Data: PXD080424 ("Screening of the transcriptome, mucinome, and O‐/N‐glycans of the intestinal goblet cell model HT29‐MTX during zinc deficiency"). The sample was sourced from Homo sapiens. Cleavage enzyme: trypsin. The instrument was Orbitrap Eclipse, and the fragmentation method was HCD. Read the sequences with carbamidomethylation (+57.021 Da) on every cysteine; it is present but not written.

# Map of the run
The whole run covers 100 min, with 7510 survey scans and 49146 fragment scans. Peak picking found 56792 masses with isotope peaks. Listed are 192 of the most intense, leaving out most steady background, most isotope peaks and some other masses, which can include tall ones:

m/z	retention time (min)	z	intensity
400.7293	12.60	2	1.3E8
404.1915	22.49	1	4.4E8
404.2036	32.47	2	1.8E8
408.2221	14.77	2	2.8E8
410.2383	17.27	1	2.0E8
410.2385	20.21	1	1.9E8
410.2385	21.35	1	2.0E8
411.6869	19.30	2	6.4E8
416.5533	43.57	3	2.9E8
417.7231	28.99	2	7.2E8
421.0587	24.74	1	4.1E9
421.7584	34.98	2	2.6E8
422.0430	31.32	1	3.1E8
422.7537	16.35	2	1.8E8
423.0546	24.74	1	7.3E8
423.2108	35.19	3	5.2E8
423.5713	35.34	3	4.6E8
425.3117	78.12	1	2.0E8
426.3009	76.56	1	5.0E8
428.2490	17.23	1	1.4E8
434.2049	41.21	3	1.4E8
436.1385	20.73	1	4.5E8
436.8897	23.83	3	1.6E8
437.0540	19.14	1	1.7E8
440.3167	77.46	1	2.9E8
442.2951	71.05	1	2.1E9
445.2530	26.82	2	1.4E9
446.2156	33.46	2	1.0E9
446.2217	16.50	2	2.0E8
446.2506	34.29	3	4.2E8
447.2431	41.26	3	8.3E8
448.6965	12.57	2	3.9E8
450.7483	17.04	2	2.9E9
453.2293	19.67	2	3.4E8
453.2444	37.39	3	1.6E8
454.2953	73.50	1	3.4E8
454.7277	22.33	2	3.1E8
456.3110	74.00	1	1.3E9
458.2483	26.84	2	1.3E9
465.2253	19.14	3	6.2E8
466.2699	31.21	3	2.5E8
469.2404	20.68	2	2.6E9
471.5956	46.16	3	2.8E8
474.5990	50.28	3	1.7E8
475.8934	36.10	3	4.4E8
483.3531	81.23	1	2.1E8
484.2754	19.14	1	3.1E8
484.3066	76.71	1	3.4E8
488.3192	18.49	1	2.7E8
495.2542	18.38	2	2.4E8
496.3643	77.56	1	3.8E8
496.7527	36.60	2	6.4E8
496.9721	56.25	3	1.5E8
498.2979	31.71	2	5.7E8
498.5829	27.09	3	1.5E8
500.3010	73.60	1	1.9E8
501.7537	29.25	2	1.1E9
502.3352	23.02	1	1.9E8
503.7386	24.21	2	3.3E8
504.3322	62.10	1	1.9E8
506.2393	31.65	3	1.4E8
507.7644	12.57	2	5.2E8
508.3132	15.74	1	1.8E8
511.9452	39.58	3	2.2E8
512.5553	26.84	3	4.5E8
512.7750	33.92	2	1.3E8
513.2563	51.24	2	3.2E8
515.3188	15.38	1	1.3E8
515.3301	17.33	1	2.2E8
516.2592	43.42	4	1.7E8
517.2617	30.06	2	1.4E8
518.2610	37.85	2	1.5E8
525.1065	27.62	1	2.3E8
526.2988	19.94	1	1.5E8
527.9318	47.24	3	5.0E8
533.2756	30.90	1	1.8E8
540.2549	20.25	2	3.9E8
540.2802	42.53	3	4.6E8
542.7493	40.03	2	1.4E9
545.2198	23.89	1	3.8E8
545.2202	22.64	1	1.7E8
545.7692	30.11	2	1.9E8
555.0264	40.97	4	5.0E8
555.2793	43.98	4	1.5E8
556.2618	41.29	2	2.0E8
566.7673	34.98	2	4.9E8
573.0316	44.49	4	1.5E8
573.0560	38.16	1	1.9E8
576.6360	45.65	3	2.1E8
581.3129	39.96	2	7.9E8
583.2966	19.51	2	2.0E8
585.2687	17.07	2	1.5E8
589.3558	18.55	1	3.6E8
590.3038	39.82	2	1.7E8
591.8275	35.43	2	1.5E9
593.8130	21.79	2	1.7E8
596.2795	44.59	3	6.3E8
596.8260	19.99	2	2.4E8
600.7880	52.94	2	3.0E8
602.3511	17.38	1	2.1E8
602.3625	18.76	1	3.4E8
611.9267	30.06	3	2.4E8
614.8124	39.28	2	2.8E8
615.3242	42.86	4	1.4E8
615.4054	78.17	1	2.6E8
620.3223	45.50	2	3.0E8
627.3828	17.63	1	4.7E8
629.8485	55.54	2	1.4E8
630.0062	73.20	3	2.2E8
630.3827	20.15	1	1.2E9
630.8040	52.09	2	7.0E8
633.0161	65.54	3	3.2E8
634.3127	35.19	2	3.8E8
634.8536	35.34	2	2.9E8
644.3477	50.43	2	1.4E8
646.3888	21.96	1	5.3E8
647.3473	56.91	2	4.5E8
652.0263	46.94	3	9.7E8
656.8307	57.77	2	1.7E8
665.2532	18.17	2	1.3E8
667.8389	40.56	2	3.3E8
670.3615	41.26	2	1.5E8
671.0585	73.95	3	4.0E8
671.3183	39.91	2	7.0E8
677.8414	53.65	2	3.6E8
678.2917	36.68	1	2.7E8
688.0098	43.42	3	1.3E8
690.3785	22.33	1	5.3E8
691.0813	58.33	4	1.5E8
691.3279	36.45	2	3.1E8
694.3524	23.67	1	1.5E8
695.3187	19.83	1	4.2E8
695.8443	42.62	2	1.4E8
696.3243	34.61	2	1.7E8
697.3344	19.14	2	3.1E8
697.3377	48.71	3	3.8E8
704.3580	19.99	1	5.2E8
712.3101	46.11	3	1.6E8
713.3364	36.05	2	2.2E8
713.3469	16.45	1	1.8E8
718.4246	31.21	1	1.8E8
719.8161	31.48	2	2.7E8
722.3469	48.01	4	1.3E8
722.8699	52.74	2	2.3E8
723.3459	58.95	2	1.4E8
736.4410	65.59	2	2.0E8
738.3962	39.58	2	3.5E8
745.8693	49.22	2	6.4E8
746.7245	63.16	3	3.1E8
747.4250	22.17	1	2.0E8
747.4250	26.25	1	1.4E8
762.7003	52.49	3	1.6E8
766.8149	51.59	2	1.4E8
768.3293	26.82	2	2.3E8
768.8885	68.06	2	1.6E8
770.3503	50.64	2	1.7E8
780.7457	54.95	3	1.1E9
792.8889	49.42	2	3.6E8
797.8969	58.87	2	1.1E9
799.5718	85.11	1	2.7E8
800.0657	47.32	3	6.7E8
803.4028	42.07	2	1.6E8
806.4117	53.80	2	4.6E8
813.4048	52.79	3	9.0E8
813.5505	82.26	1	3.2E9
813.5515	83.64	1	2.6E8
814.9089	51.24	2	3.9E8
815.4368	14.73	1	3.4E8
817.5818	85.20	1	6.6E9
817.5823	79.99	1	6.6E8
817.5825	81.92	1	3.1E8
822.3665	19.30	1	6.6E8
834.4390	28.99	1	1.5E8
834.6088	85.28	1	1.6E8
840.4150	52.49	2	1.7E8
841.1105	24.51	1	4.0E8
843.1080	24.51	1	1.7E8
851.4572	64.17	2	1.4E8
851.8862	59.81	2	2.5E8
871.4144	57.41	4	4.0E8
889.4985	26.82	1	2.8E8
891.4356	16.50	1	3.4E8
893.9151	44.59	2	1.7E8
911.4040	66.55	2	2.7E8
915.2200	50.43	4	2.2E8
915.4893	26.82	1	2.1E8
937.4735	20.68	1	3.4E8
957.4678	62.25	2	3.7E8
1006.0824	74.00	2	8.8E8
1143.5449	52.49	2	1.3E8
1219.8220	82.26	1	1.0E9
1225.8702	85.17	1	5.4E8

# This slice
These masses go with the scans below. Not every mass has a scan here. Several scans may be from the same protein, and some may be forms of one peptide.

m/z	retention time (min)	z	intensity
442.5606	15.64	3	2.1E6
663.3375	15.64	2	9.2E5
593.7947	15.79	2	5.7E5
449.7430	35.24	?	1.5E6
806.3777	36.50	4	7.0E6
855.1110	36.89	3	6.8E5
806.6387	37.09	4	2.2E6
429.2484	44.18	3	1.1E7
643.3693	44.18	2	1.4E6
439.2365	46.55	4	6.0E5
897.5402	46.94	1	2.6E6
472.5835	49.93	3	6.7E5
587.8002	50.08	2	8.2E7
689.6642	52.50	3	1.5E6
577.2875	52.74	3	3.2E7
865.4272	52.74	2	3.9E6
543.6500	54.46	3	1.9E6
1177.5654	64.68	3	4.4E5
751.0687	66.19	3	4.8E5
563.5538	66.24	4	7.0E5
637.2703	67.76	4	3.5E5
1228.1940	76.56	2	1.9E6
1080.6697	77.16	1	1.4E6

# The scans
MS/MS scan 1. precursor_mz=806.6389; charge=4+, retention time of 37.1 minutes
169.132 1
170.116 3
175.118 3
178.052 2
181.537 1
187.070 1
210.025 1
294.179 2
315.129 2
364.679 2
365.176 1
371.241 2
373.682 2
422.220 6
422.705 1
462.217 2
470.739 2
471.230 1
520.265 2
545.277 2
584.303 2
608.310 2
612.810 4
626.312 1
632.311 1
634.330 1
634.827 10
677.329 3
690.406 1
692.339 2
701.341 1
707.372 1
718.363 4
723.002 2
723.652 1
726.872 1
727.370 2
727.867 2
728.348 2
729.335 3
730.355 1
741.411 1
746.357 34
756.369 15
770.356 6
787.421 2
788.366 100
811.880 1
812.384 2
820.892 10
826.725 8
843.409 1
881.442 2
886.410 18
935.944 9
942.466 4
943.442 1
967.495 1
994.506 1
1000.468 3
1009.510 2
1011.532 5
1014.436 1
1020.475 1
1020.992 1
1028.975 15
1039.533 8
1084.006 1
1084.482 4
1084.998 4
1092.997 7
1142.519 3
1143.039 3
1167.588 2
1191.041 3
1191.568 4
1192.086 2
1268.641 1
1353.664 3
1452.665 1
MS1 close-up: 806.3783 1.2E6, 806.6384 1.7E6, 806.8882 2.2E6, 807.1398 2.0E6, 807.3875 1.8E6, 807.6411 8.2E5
Annotated peaks: 175.118: y1; 371.241: y3; 1268.641: y12; 634.827: y12++; 692.339: y13++; 727.867: y14++; 756.369: y15++; 820.892: y16++; 886.410: y17++; 935.944: y18++; 1000.468: y19++; 1028.975: y20++; 1092.997: y21++; 826.725: y24+++; 545.277: b4; 632.311: b5; 746.357: b6; 373.682: b6++; 843.409: b7; 470.739: b8++; 1039.533: b9; 520.265: b9++; 1167.588: b10; 584.303: b10++; 612.810: b11++; 1353.664: b12; 677.329: b12++; 726.872: b13++; 1009.510: y10-NH3; 626.312: y12-NH3++; 811.880: y16-H2O++; 812.384: y16-NH3++; 1020.475: y20-NH3++; 1084.006: y21-H2O++; 1084.482: y21-NH3++; 728.348: b6-H2O; 729.335: b6-NH3; 364.679: b6-H2O++; 462.217: b8-NH3++; 718.363: a6; 1011.532: a9; 187.070: int GE; 294.179: int PPV; 315.129: int QGE; 471.230: int EQGR; 727.370: b13++ 13C
Putative IDs:
1. RPQYSNPPVQGEVMEGADNQGAGEQGRPVR [0.99]
From: Y-box-binding protein 1 (YBX1, P67809)

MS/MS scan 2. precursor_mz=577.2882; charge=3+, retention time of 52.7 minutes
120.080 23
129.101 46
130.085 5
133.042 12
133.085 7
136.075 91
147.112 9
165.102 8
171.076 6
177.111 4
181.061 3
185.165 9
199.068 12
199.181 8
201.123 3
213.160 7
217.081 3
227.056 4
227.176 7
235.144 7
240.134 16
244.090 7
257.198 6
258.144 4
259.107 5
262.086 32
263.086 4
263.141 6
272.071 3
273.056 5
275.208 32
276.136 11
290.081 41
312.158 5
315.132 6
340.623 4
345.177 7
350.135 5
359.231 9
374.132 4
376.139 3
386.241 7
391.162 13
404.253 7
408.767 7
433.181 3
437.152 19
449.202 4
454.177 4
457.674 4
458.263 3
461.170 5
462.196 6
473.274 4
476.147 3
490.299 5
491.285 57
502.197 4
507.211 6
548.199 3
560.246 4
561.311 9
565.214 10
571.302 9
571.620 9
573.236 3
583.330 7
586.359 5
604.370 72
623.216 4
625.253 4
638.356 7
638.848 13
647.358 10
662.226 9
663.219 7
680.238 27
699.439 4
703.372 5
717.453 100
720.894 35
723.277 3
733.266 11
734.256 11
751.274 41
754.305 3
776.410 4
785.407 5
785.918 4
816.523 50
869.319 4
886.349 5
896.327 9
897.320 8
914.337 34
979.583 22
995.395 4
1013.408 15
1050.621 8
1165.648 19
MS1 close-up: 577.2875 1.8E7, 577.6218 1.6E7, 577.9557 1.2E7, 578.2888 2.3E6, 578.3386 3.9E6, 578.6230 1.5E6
Annotated peaks: 147.112: y1; 275.208: y2; 404.253: y3; 491.285: y4; 604.370: y5; 717.453: y6; 359.231: y6++; 816.523: y7; 408.767: y7++; 979.583: y8; 490.299: y8++; 1050.621: y9; 1165.648: y10; 583.330: y10++; 647.358: y11++; 720.894: y12++; 785.407: y13++; 290.081: b2; 437.152: b3; 565.214: b4; 680.238: b5; 751.274: b6; 914.337: b7; 1013.408: b8; 129.101: y1-H2O; 130.085: y1-NH3; 257.198: y2-H2O; 386.241: y3-H2O; 473.274: y4-H2O; 586.359: y5-H2O; 699.439: y6-H2O; 638.356: y11-H2O++; 638.848: y11-NH3++; 776.410: y13-H2O++; 272.071: b2-H2O; 662.226: b5-H2O; 663.219: b5-NH3; 733.266: b6-H2O; 734.256: b6-NH3; 896.327: b7-H2O; 897.320: b7-NH3; 995.395: b8-H2O; 133.042: a1; 262.086: a2; 723.277: a6; 886.349: a7; 571.620: parent-NH3+++; 185.165: int VL-CO; 199.181: int LL-CO; 201.123: int LS; 213.160: int VL; 217.081: int SE; 227.176: int LL; 235.144: int YV-CO; 240.134: int EK-H2O; 258.144: int EK; 263.141: int YV; 276.136: int FQ; 315.132: int QDA; 345.177: int SEK; 350.135: int DAY; 391.162: int FQD; 449.202: int DAYV; 458.263: int LSEK; 120.080: imm F; 136.075: imm Y
Putative IDs:
1. CEFQDAYVLLSEKK [0.99]
From: 60 kDa heat shock protein, mitochondrial (HSPD1, P10809)

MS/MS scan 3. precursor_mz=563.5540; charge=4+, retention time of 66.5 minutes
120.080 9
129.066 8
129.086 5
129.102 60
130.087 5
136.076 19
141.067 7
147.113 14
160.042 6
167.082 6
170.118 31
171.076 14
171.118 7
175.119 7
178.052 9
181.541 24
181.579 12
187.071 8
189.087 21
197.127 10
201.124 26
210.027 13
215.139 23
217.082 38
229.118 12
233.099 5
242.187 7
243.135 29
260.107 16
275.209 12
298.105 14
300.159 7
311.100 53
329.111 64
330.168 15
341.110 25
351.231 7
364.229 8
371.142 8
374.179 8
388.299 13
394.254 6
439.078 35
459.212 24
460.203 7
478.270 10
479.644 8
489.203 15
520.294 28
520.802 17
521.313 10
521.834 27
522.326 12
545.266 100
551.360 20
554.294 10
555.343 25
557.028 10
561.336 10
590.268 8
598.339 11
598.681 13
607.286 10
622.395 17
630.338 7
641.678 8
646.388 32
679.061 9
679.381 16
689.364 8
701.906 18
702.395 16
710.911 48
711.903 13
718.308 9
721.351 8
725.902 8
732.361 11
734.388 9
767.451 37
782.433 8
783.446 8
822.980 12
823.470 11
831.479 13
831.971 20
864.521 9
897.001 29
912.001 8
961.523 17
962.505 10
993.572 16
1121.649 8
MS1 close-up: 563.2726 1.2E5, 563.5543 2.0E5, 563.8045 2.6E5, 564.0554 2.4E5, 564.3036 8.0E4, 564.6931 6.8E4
Annotated peaks: 147.113: y1; 275.209: y2; 388.299: y3; 551.360: y4; 622.395: y5; 864.521: y7; 993.572: y8; 1121.649: y9; 561.336: y9++; 646.388: y11++; 710.911: y12++; 767.451: y13++; 831.479: y14++; 897.001: y15++; 598.339: y15+++; 961.523: y16++; 217.082: b2; 330.168: b3; 459.212: b4; 718.308: b6; 129.102: y1-H2O; 130.087: y1-NH3; 701.906: y12-H2O++; 702.395: y12-NH3++; 822.980: y14-NH3++; 189.087: a2; 300.159: int IEG; 489.203: int DLEM; 136.076: imm Y
Putative IDs:
1. TDLEMQIEGLKEELAYLKK [0.99]
From: Keratin, type I cytoskeletal 19 (KRT19, P08727) (or a close relative)

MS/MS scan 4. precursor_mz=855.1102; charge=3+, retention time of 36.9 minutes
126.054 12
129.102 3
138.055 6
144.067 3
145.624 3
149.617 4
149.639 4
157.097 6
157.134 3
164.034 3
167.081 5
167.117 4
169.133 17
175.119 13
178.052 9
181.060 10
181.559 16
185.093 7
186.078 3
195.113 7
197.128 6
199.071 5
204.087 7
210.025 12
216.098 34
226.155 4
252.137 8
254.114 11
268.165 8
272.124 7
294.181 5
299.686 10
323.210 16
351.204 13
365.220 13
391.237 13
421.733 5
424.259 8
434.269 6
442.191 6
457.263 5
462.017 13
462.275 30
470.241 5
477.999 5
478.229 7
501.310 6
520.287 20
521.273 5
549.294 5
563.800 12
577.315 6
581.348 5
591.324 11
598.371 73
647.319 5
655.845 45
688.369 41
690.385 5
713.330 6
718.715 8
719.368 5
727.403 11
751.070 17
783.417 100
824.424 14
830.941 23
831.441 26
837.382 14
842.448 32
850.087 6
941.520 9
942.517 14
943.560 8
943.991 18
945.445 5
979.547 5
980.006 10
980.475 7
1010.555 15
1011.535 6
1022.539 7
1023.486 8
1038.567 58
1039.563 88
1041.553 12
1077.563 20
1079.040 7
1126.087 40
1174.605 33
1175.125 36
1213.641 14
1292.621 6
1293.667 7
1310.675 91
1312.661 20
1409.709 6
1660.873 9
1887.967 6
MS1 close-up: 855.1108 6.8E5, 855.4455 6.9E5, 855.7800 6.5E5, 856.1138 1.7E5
Annotated peaks: 175.119: y1; 501.310: y4; 598.371: y5; 299.686: y5++; 727.403: y6; 942.517: y8; 1039.563: y9; 520.287: y9++; 563.800: y10++; 1213.641: y11; 1310.675: y12; 655.845: y12++; 1660.873: y16; 830.941: y16++; 943.991: y18++; 1077.563: y21++; 1126.087: y22++; 751.070: y22+++; 1174.605: y23++; 783.417: y23+++; 216.098: b2; 581.348: y5-NH3; 1022.539: y9-NH3; 1293.667: y12-NH3; 647.319: y12-NH3++; 199.071: b2-NH3; 157.097: int PS-CO; 167.081: int PS-H2O; 167.117: int PP-CO; 169.133: int PV-CO; 185.093: int PS; 195.113: int PP; 197.128: int PV; 252.137: int PGP; 254.114: int PSS-H2O; 268.165: int PVA; 272.124: int PSS; 294.181: int PPV; 351.204: int PGPV; 365.220: int PPVA; 391.237: int PPPV; 424.259: int PPTK; 462.275: int PPPVA; 478.229: int PEPGP; 831.441: y16++ 13C
Putative IDs:
1. SQPPPVAPEPGPVPSSPSQEPPTKR [0.99]
From: UBX domain-containing protein 1 (UBXN1, Q04323)

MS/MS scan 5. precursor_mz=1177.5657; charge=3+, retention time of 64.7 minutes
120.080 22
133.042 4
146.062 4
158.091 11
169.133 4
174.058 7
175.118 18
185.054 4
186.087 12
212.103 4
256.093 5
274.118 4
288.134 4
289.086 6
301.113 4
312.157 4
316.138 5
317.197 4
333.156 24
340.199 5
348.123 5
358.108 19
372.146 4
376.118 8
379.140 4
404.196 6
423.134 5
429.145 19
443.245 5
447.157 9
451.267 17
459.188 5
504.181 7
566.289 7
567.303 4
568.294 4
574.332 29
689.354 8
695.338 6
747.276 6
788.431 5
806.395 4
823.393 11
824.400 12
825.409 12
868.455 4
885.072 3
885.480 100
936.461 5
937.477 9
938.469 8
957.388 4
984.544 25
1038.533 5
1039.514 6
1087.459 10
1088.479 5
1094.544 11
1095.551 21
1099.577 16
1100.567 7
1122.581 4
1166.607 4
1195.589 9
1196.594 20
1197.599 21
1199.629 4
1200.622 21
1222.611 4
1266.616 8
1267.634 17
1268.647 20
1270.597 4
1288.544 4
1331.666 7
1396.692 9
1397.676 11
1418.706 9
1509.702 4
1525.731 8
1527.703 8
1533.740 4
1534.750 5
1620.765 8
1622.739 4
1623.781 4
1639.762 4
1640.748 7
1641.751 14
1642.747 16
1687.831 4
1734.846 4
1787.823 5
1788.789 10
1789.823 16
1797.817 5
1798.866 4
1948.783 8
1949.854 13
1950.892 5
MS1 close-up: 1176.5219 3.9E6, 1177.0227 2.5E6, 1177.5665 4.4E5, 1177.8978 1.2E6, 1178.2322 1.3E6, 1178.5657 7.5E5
Annotated peaks: 175.118: y1; 317.197: y3; 574.332: y6; 689.354: y7; 788.431: y8; 885.480: y9; 443.245: y9++; 984.544: y10; 1099.577: y11; 1200.622: y12; 1331.666: y13; 1418.706: y14; 1533.740: y15; 1620.765: y16; 1222.611: y24++; 174.058: b1; 289.086: b2; 376.118: b3; 447.157: b4; 504.181: b5; 747.276: b7; 1087.459: b10; 1288.544: b12; 1797.817: b17; 158.091: y1-NH3; 868.455: y9-NH3; 358.108: b3-H2O; 429.145: b4-H2O; 146.062: a1; 348.123: a3; 186.087: int GQ; 212.103: int PN; 301.113: int GQD; 312.157: int DVP; 340.199: int PNK; 1534.750: y15 13C
Putative IDs:
1. (+42.01)-MDSAGQDINLNSPNKGLLSDSMTDVPVDTGVAAR [0.99]
From: Tumor protein D54 (TPD52L2, O43399)

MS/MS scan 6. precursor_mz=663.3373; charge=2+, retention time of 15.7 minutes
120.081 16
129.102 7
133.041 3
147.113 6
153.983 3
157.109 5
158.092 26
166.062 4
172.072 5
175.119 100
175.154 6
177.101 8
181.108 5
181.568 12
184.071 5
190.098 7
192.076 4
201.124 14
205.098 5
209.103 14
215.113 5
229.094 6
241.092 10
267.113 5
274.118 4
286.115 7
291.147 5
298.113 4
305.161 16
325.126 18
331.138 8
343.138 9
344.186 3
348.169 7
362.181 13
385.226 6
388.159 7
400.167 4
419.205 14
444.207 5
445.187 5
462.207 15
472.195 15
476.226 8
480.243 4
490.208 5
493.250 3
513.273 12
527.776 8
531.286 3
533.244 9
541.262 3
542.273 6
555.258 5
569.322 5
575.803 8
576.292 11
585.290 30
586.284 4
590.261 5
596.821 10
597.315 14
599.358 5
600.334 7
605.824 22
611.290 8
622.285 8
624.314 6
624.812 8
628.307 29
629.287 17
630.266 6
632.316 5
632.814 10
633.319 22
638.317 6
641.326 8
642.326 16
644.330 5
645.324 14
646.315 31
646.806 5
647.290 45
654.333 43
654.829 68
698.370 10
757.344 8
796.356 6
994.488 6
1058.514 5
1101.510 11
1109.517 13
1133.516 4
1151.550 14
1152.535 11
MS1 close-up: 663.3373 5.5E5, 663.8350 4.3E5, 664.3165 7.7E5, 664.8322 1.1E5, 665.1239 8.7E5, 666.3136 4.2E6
Annotated peaks: 175.119: y1; 569.322: y4; 698.370: y5; 605.824: y9++; 385.226: b3; 513.273: b4; 628.307: b5; 757.344: b6; 1151.550: b9; 576.292: b9++; 157.109: y1-H2O; 158.092: y1-NH3; 796.356: y6-NH3; 596.821: y9-H2O++; 597.315: y9-NH3++; 611.290: b5-NH3; 201.124: a2; 654.333: parent-H2O++; 654.829: parent-NH3++
Putative IDs:
1. DLRQDEHTRR [0.95]
From: Rho-related GTP-binding protein RhoC (RHOC, P08134)

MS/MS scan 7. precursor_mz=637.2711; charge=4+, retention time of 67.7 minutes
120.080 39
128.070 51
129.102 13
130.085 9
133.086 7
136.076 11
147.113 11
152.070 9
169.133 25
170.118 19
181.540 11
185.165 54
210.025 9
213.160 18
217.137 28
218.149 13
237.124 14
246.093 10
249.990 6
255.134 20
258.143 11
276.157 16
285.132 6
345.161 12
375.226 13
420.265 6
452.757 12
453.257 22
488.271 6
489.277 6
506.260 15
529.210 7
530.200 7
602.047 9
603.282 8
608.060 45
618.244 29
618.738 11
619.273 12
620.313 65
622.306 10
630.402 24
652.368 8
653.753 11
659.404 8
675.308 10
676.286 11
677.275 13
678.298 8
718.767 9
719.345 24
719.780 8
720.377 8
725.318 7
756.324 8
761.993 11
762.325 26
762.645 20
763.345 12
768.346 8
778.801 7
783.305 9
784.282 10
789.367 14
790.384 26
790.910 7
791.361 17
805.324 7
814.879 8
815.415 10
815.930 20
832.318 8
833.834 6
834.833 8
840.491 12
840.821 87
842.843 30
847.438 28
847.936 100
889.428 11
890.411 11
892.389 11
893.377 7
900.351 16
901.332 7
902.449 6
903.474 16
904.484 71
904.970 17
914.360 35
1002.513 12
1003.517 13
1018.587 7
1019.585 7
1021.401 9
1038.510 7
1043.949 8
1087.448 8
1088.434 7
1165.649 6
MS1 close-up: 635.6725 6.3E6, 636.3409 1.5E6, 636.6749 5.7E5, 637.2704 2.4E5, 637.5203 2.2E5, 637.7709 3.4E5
Annotated peaks: 147.113: y1; 276.157: y2; 375.226: y3; 506.260: y4; 620.313: y5; 1038.510: y9; 842.843: y15++; 892.389: y16++; 1043.949: y19++; 1087.448: y20++; 763.345: b7; 129.102: y1-H2O; 130.085: y1-NH3; 258.143: y2-H2O; 603.282: y5-NH3; 805.324: y14-H2O++; 833.834: y15-H2O++; 217.137: a2; 120.080: imm F; 136.076: imm Y
Putative IDs:
1. IMQSSSEVGYDAMAGDFVNMVEK plus a potassium ion in place of a proton (+37.956 Da), site not determined [0.40]
From: 60 kDa heat shock protein, mitochondrial (HSPD1, P10809), if the peptide is right

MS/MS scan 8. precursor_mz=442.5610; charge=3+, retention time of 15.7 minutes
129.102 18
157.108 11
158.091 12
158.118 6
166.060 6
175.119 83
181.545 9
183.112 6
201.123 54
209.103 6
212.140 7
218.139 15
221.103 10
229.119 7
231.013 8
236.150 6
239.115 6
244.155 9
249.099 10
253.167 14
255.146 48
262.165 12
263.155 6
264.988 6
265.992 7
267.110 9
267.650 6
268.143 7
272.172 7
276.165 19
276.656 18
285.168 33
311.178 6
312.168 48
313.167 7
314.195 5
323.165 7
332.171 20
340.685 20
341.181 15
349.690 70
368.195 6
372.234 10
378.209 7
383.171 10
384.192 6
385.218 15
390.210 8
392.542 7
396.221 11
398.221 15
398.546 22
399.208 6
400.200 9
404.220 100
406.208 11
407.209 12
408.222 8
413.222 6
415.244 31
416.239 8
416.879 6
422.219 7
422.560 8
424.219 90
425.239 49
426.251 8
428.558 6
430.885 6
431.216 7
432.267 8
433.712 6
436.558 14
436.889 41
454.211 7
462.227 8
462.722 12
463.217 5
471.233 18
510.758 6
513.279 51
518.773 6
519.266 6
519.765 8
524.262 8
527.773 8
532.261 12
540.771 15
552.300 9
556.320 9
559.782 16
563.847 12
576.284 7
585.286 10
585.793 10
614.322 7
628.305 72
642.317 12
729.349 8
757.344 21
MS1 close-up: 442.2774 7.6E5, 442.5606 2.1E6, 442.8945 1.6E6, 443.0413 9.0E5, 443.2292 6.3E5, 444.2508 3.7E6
Same neutral mass as scan 6, in a different charge state and at about the same time. Shared peaks include that scan's b3, b4, b5, b6, b9++ and y1.
Annotated peaks: 175.119: y1; 432.267: y3; 285.168: y4++; 349.690: y5++; 471.233: y7++; 404.220: y9+++; 229.119: b2; 385.218: b3; 513.279: b4; 628.305: b5; 757.344: b6; 576.284: b9++; 157.108: y1-H2O; 158.091: y1-NH3; 314.195: y2-NH3; 415.244: y3-NH3; 552.300: y4-NH3; 276.165: y4-H2O++; 276.656: y4-NH3++; 340.685: y5-H2O++; 341.181: y5-NH3++; 462.227: y7-H2O++; 462.722: y7-NH3++; 540.771: y8-NH3++; 368.195: b3-NH3; 201.123: a2; 729.349: a6; 436.558: parent-H2O+++; 436.889: parent-NH3+++; 221.103: int HT-H2O; 239.115: int HT; 249.099: int EH-H2O; 267.110: int EH; 524.262: int EHTR
Putative IDs:
1. DLRQDEHTRR [0.99]
From: Rho-related GTP-binding protein RhoC (RHOC, P08134)

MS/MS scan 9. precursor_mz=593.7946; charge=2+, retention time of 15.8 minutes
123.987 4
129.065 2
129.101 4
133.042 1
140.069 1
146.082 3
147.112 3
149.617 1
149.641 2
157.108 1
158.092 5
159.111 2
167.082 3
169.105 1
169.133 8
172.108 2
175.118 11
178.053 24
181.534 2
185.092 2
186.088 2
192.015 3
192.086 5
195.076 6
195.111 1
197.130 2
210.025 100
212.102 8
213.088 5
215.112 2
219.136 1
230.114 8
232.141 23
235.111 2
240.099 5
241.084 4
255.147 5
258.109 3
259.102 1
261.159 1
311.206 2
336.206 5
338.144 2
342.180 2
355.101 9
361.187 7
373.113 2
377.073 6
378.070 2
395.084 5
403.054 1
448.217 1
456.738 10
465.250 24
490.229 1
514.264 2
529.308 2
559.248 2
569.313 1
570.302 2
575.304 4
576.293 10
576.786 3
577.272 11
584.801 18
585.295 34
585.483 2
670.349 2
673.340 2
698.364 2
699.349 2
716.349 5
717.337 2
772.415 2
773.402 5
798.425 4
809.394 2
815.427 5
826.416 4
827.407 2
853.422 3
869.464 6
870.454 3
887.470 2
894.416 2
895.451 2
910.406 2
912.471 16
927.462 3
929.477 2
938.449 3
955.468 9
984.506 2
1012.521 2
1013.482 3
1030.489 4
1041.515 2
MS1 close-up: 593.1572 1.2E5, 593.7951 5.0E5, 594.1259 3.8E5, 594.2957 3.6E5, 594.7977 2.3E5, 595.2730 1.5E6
Annotated peaks: 175.118: y1; 232.141: y2; 361.187: y3; 490.229: y4; 929.477: y8; 465.250: y8++; 258.109: b2; 826.416: b7; 157.108: y1-H2O; 158.092: y1-NH3; 215.112: y2-NH3; 559.248: y5-H2O; 912.471: y8-NH3; 456.738: y8-NH3++; 1041.515: y9-NH3; 240.099: b2-H2O; 241.084: b2-NH3; 809.394: b7-NH3; 230.114: a2
Putative IDs:
1. QEPVRSEEGR [0.99]
From: Rho-related GTP-binding protein RhoC (RHOC, P08134)

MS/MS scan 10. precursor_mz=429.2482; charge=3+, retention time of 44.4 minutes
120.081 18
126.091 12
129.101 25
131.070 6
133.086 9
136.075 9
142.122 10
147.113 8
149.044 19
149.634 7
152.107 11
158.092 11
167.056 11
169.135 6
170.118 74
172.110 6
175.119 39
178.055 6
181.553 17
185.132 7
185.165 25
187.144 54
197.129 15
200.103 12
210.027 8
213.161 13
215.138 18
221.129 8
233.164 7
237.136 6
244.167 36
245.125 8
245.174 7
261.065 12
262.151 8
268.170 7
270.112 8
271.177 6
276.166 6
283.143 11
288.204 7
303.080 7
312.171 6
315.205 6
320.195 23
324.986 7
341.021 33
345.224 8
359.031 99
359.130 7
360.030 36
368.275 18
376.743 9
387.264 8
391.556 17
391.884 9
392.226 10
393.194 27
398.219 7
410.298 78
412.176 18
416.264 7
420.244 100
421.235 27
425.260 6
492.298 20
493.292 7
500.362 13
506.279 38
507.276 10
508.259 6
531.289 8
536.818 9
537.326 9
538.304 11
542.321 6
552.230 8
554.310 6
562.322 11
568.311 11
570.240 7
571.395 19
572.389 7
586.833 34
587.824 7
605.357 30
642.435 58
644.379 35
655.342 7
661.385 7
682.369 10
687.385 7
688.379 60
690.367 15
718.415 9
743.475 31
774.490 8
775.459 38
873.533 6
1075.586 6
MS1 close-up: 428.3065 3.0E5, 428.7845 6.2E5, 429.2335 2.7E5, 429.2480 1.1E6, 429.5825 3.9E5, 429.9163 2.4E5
Annotated peaks: 175.119: y1; 262.151: y2; 393.194: y3; 506.279: y4; 605.357: y5; 718.415: y6; 775.459: y7; 1075.586: y10; 538.304: y10++; 586.833: y11++; 391.556: y11+++; 268.170: b3; 568.311: b6; 158.092: y1-NH3; 245.125: y2-NH3
Putative IDs:
1. LPGDKGLVLMSR [0.90]
From: Calnexin (CANX, P27824)

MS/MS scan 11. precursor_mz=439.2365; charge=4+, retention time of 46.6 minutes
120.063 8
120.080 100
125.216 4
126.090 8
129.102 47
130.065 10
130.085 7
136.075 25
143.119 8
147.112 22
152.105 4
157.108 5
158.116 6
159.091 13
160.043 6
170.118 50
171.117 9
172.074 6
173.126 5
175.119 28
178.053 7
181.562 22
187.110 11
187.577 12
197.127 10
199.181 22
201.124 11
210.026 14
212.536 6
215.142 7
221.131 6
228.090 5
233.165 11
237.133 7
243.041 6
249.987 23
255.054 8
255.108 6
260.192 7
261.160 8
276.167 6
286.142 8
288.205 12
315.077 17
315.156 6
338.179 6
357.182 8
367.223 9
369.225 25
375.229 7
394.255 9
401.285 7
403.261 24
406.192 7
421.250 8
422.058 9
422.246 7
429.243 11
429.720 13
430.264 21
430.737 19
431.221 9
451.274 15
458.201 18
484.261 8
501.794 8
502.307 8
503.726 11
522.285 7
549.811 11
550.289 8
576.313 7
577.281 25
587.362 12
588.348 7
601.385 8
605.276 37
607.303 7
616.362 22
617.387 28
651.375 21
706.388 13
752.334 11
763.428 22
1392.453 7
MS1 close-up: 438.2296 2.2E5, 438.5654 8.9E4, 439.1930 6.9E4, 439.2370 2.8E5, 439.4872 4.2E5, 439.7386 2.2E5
Annotated peaks: 147.112: y1; 403.261: y4; 617.387: y6; 394.255: y8++; 451.274: y9++; 501.794: y10++; 458.201: b4; 605.276: b5; 752.334: b6; 129.102: y1-H2O; 130.085: y1-NH3; 255.108: b2-NH3; 503.726: b9-H2O++; 120.080: imm F
Putative IDs:
1. DREGFFTNGLTLGAKK [0.99]
From: Profilin-2 (PFN2, P35080)

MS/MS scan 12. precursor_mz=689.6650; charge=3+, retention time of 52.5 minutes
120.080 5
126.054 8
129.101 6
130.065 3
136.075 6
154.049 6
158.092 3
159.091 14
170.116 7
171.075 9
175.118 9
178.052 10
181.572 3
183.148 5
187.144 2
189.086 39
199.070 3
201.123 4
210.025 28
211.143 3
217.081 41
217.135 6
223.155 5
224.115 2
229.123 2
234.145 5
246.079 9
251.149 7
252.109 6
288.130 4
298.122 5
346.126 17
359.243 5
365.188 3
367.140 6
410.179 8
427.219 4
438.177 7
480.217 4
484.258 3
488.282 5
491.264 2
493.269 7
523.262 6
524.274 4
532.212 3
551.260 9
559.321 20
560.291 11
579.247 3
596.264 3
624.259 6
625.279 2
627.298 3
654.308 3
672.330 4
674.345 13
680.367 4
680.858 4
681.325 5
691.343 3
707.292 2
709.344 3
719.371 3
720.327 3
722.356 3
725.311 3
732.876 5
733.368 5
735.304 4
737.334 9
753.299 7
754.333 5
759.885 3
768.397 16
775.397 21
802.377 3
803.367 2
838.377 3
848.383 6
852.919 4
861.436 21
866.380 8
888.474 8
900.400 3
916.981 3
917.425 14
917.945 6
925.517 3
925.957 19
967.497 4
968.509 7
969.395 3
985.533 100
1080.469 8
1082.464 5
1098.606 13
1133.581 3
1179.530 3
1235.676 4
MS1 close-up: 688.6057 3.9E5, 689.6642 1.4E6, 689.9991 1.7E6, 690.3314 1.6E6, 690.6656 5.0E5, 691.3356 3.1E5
Annotated peaks: 175.118: y1; 359.243: y3; 488.282: y4; 559.321: y5; 674.345: y6; 775.397: y7; 888.474: y8; 985.533: y9; 493.269: y9++; 1098.606: y10; 1235.676: y11; 732.876: y13++; 768.397: y14++; 861.436: y15++; 925.957: y16++; 217.081: b2; 346.126: b3; 532.212: b4; 1082.464: b9; 1179.530: b10; 158.092: y1-NH3; 968.509: y9-NH3; 484.258: y9-H2O++; 759.885: y14-NH3++; 852.919: y15-NH3++; 917.425: y16-NH3++; 199.070: b2-H2O; 189.086: a2; 183.148: int LP-CO; 211.143: int LP; 223.155: int HL-CO; 224.115: int NH-CO; 251.149: int HL; 252.109: int NH; 427.219: int PLTD; 438.177: int ADNH; 480.217: int DNHL; 627.298: int PLTDAE; 159.091: imm W
Putative IDs:
1. SEEWADNHLPLTDAELAR [0.99]
From: Perilipin-3 (PLIN3, O60664)

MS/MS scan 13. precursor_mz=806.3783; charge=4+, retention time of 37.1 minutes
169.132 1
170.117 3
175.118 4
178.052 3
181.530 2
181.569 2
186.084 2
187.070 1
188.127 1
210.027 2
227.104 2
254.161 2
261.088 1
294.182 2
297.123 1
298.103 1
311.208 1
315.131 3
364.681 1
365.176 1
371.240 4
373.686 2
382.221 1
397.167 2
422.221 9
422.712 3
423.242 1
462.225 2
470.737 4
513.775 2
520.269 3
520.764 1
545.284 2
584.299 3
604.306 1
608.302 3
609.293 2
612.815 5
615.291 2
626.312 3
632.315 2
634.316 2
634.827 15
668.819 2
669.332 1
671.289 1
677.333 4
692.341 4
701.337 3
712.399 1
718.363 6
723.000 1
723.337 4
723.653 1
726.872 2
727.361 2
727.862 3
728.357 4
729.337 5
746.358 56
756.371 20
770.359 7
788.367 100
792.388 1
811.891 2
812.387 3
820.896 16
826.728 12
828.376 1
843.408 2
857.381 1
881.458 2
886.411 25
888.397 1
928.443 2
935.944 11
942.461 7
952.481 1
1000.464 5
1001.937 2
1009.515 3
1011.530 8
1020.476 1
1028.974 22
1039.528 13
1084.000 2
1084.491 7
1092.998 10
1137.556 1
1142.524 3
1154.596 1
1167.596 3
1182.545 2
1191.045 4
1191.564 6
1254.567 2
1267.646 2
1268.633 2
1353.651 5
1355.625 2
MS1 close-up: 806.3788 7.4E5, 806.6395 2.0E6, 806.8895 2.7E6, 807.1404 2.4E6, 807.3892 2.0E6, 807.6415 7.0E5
Annotated peaks: no ion series assigned
Putative IDs: no reliable match

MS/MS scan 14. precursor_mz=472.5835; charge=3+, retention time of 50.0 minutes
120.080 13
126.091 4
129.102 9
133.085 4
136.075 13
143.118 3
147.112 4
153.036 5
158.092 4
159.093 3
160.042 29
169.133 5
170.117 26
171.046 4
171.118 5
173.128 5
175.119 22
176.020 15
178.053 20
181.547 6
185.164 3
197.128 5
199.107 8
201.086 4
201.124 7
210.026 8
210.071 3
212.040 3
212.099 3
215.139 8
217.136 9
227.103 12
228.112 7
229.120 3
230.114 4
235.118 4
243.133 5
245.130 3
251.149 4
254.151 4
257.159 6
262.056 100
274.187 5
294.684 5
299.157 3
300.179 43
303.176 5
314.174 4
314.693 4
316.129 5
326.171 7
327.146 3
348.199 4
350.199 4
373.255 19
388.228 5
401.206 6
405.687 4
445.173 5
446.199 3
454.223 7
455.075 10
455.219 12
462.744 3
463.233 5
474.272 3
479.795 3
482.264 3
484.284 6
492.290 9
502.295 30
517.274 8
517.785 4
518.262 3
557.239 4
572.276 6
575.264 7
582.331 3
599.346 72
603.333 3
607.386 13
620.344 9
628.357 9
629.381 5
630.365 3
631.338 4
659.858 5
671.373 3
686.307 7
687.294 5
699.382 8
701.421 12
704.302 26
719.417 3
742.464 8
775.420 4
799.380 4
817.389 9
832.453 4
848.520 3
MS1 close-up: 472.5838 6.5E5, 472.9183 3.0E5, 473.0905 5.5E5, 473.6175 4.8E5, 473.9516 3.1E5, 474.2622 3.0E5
Annotated peaks: 175.119: y1; 274.187: y2; 373.255: y3; 502.295: y4; 599.346: y5; 300.179: y5++; 575.264: b4; 704.302: b5; 817.389: b6; 158.092: y1-NH3; 257.159: y2-NH3; 484.284: y4-H2O; 799.380: b6-H2O; 326.171: int PEV; 445.173: int WEE; 159.093: imm W
Putative IDs:
1. KMWEELPEVVR [0.99]
From: D-beta-hydroxybutyrate dehydrogenase, mitochondrial (BDH1, Q02338)

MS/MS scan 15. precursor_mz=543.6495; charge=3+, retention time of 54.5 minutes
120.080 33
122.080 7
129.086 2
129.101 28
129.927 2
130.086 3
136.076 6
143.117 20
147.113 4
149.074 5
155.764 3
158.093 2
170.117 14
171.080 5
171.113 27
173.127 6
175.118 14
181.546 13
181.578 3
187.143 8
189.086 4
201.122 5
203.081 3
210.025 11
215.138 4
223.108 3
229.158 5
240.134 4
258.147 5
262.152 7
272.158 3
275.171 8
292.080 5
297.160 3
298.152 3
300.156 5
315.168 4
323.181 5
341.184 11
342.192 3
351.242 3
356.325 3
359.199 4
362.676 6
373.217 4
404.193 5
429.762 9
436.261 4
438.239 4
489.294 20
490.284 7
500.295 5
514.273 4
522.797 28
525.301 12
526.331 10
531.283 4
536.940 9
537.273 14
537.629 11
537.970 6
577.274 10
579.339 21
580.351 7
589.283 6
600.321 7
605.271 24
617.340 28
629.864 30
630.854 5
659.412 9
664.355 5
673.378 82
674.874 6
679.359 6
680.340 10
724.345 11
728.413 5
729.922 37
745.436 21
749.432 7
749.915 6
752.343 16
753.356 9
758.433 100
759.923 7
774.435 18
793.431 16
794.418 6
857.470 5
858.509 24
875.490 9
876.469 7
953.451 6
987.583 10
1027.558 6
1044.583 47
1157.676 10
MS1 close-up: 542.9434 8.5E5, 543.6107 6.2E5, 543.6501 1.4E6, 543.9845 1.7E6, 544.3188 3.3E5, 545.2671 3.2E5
Annotated peaks: 175.118: y1; 262.152: y2; 617.340: y5; 745.436: y6; 373.217: y6++; 858.509: y7; 429.762: y7++; 1044.583: y9; 522.797: y9++; 1157.676: y10; 579.339: y10++; 629.864: y11++; 673.378: y12++; 729.922: y13++; 758.433: y14++; 171.113: b2; 158.093: y1-NH3; 600.321: y5-NH3; 728.413: y6-NH3; 1027.558: y9-NH3; 749.432: y14-H2O++; 749.915: y14-NH3++; 143.117: a2; 537.970: parent-NH3+++; 187.143: int TL-CO; 189.086: int ST; 215.138: int TL; 240.134: int GLS-H2O; 258.147: int GLS; 300.156: int LGE; 315.168: int NLS
Putative IDs:
1. LGLSTLGELKQNLSR [0.99]
From: Tumor protein D54 (TPD52L2, O43399)

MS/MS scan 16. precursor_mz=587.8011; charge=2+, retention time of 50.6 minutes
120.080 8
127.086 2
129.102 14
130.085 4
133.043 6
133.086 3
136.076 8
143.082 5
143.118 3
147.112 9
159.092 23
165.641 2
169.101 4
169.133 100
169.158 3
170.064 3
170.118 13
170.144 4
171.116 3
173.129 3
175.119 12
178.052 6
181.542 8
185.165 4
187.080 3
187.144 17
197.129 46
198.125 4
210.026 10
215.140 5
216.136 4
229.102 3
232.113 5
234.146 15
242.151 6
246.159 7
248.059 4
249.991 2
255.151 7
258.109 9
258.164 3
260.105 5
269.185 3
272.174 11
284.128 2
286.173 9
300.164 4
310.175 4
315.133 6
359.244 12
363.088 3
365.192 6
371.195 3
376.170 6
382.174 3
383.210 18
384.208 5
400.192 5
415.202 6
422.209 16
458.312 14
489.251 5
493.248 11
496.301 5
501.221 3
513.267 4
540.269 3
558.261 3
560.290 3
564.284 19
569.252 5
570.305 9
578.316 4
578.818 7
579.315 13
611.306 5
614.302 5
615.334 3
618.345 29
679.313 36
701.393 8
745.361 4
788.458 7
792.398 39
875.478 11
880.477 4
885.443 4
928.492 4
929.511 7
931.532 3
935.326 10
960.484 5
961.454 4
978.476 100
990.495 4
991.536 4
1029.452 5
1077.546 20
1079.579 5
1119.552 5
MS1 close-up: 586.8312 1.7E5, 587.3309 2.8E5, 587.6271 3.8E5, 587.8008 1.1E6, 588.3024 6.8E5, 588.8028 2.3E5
Annotated peaks: no ion series assigned
Putative IDs: not identified

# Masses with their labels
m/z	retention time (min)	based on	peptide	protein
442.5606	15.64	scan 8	DLRQDEHTRR	RHOC
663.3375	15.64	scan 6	DLRQDEHTRR	RHOC
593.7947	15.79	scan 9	QEPVRSEEGR	RHOC
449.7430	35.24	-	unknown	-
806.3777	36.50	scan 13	unknown	-
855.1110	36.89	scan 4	SQPPPVAPEPGPVPSSPSQEPPTKR	UBXN1
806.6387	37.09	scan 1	RPQYSNPPVQGEVMEGADNQGAGEQGRPVR	YBX1
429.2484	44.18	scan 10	LPGDKGLVLMSR	CANX
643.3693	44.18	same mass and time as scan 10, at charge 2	LPGDKGLVLMSR	CANX
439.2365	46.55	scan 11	DREGFFTNGLTLGAKK	PFN2
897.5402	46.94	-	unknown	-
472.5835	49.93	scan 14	KMWEELPEVVR	BDH1
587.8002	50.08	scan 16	unknown	-
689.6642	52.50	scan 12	SEEWADNHLPLTDAELAR	PLIN3
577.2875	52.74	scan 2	CEFQDAYVLLSEKK	HSPD1
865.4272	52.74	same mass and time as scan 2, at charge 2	CEFQDAYVLLSEKK	HSPD1
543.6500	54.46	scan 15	LGLSTLGELKQNLSR	TPD52L2
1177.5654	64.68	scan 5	(+42.01)-MDSAGQDINLNSPNKGLLSDSMTDVPVDTGVAAR	TPD52L2
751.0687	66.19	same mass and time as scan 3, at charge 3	TDLEMQIEGLKEELAYLKK	KRT19 (or a close relative)
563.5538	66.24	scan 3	TDLEMQIEGLKEELAYLKK	KRT19 (or a close relative)
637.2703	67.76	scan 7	IMQSSSEVGYDAMAGDFVNMVEK with a potassium ion in place of a proton (+37.956 Da) (unlocalised) (only a guess)	HSPD1, if the peptide is right
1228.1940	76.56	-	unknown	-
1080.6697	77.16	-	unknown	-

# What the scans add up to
- Scans 5 and 15: 2 peptides of Tumor protein D54 (TPD52L2, O43399). These scans cover residues 1-34 and 81-95 of its 206 residues.
- Scans 6, 8 and 9: 2 peptides of Rho-related GTP-binding protein RhoC (RHOC, P08134). These scans cover residues 120-129 and 136-145 of its 193 residues.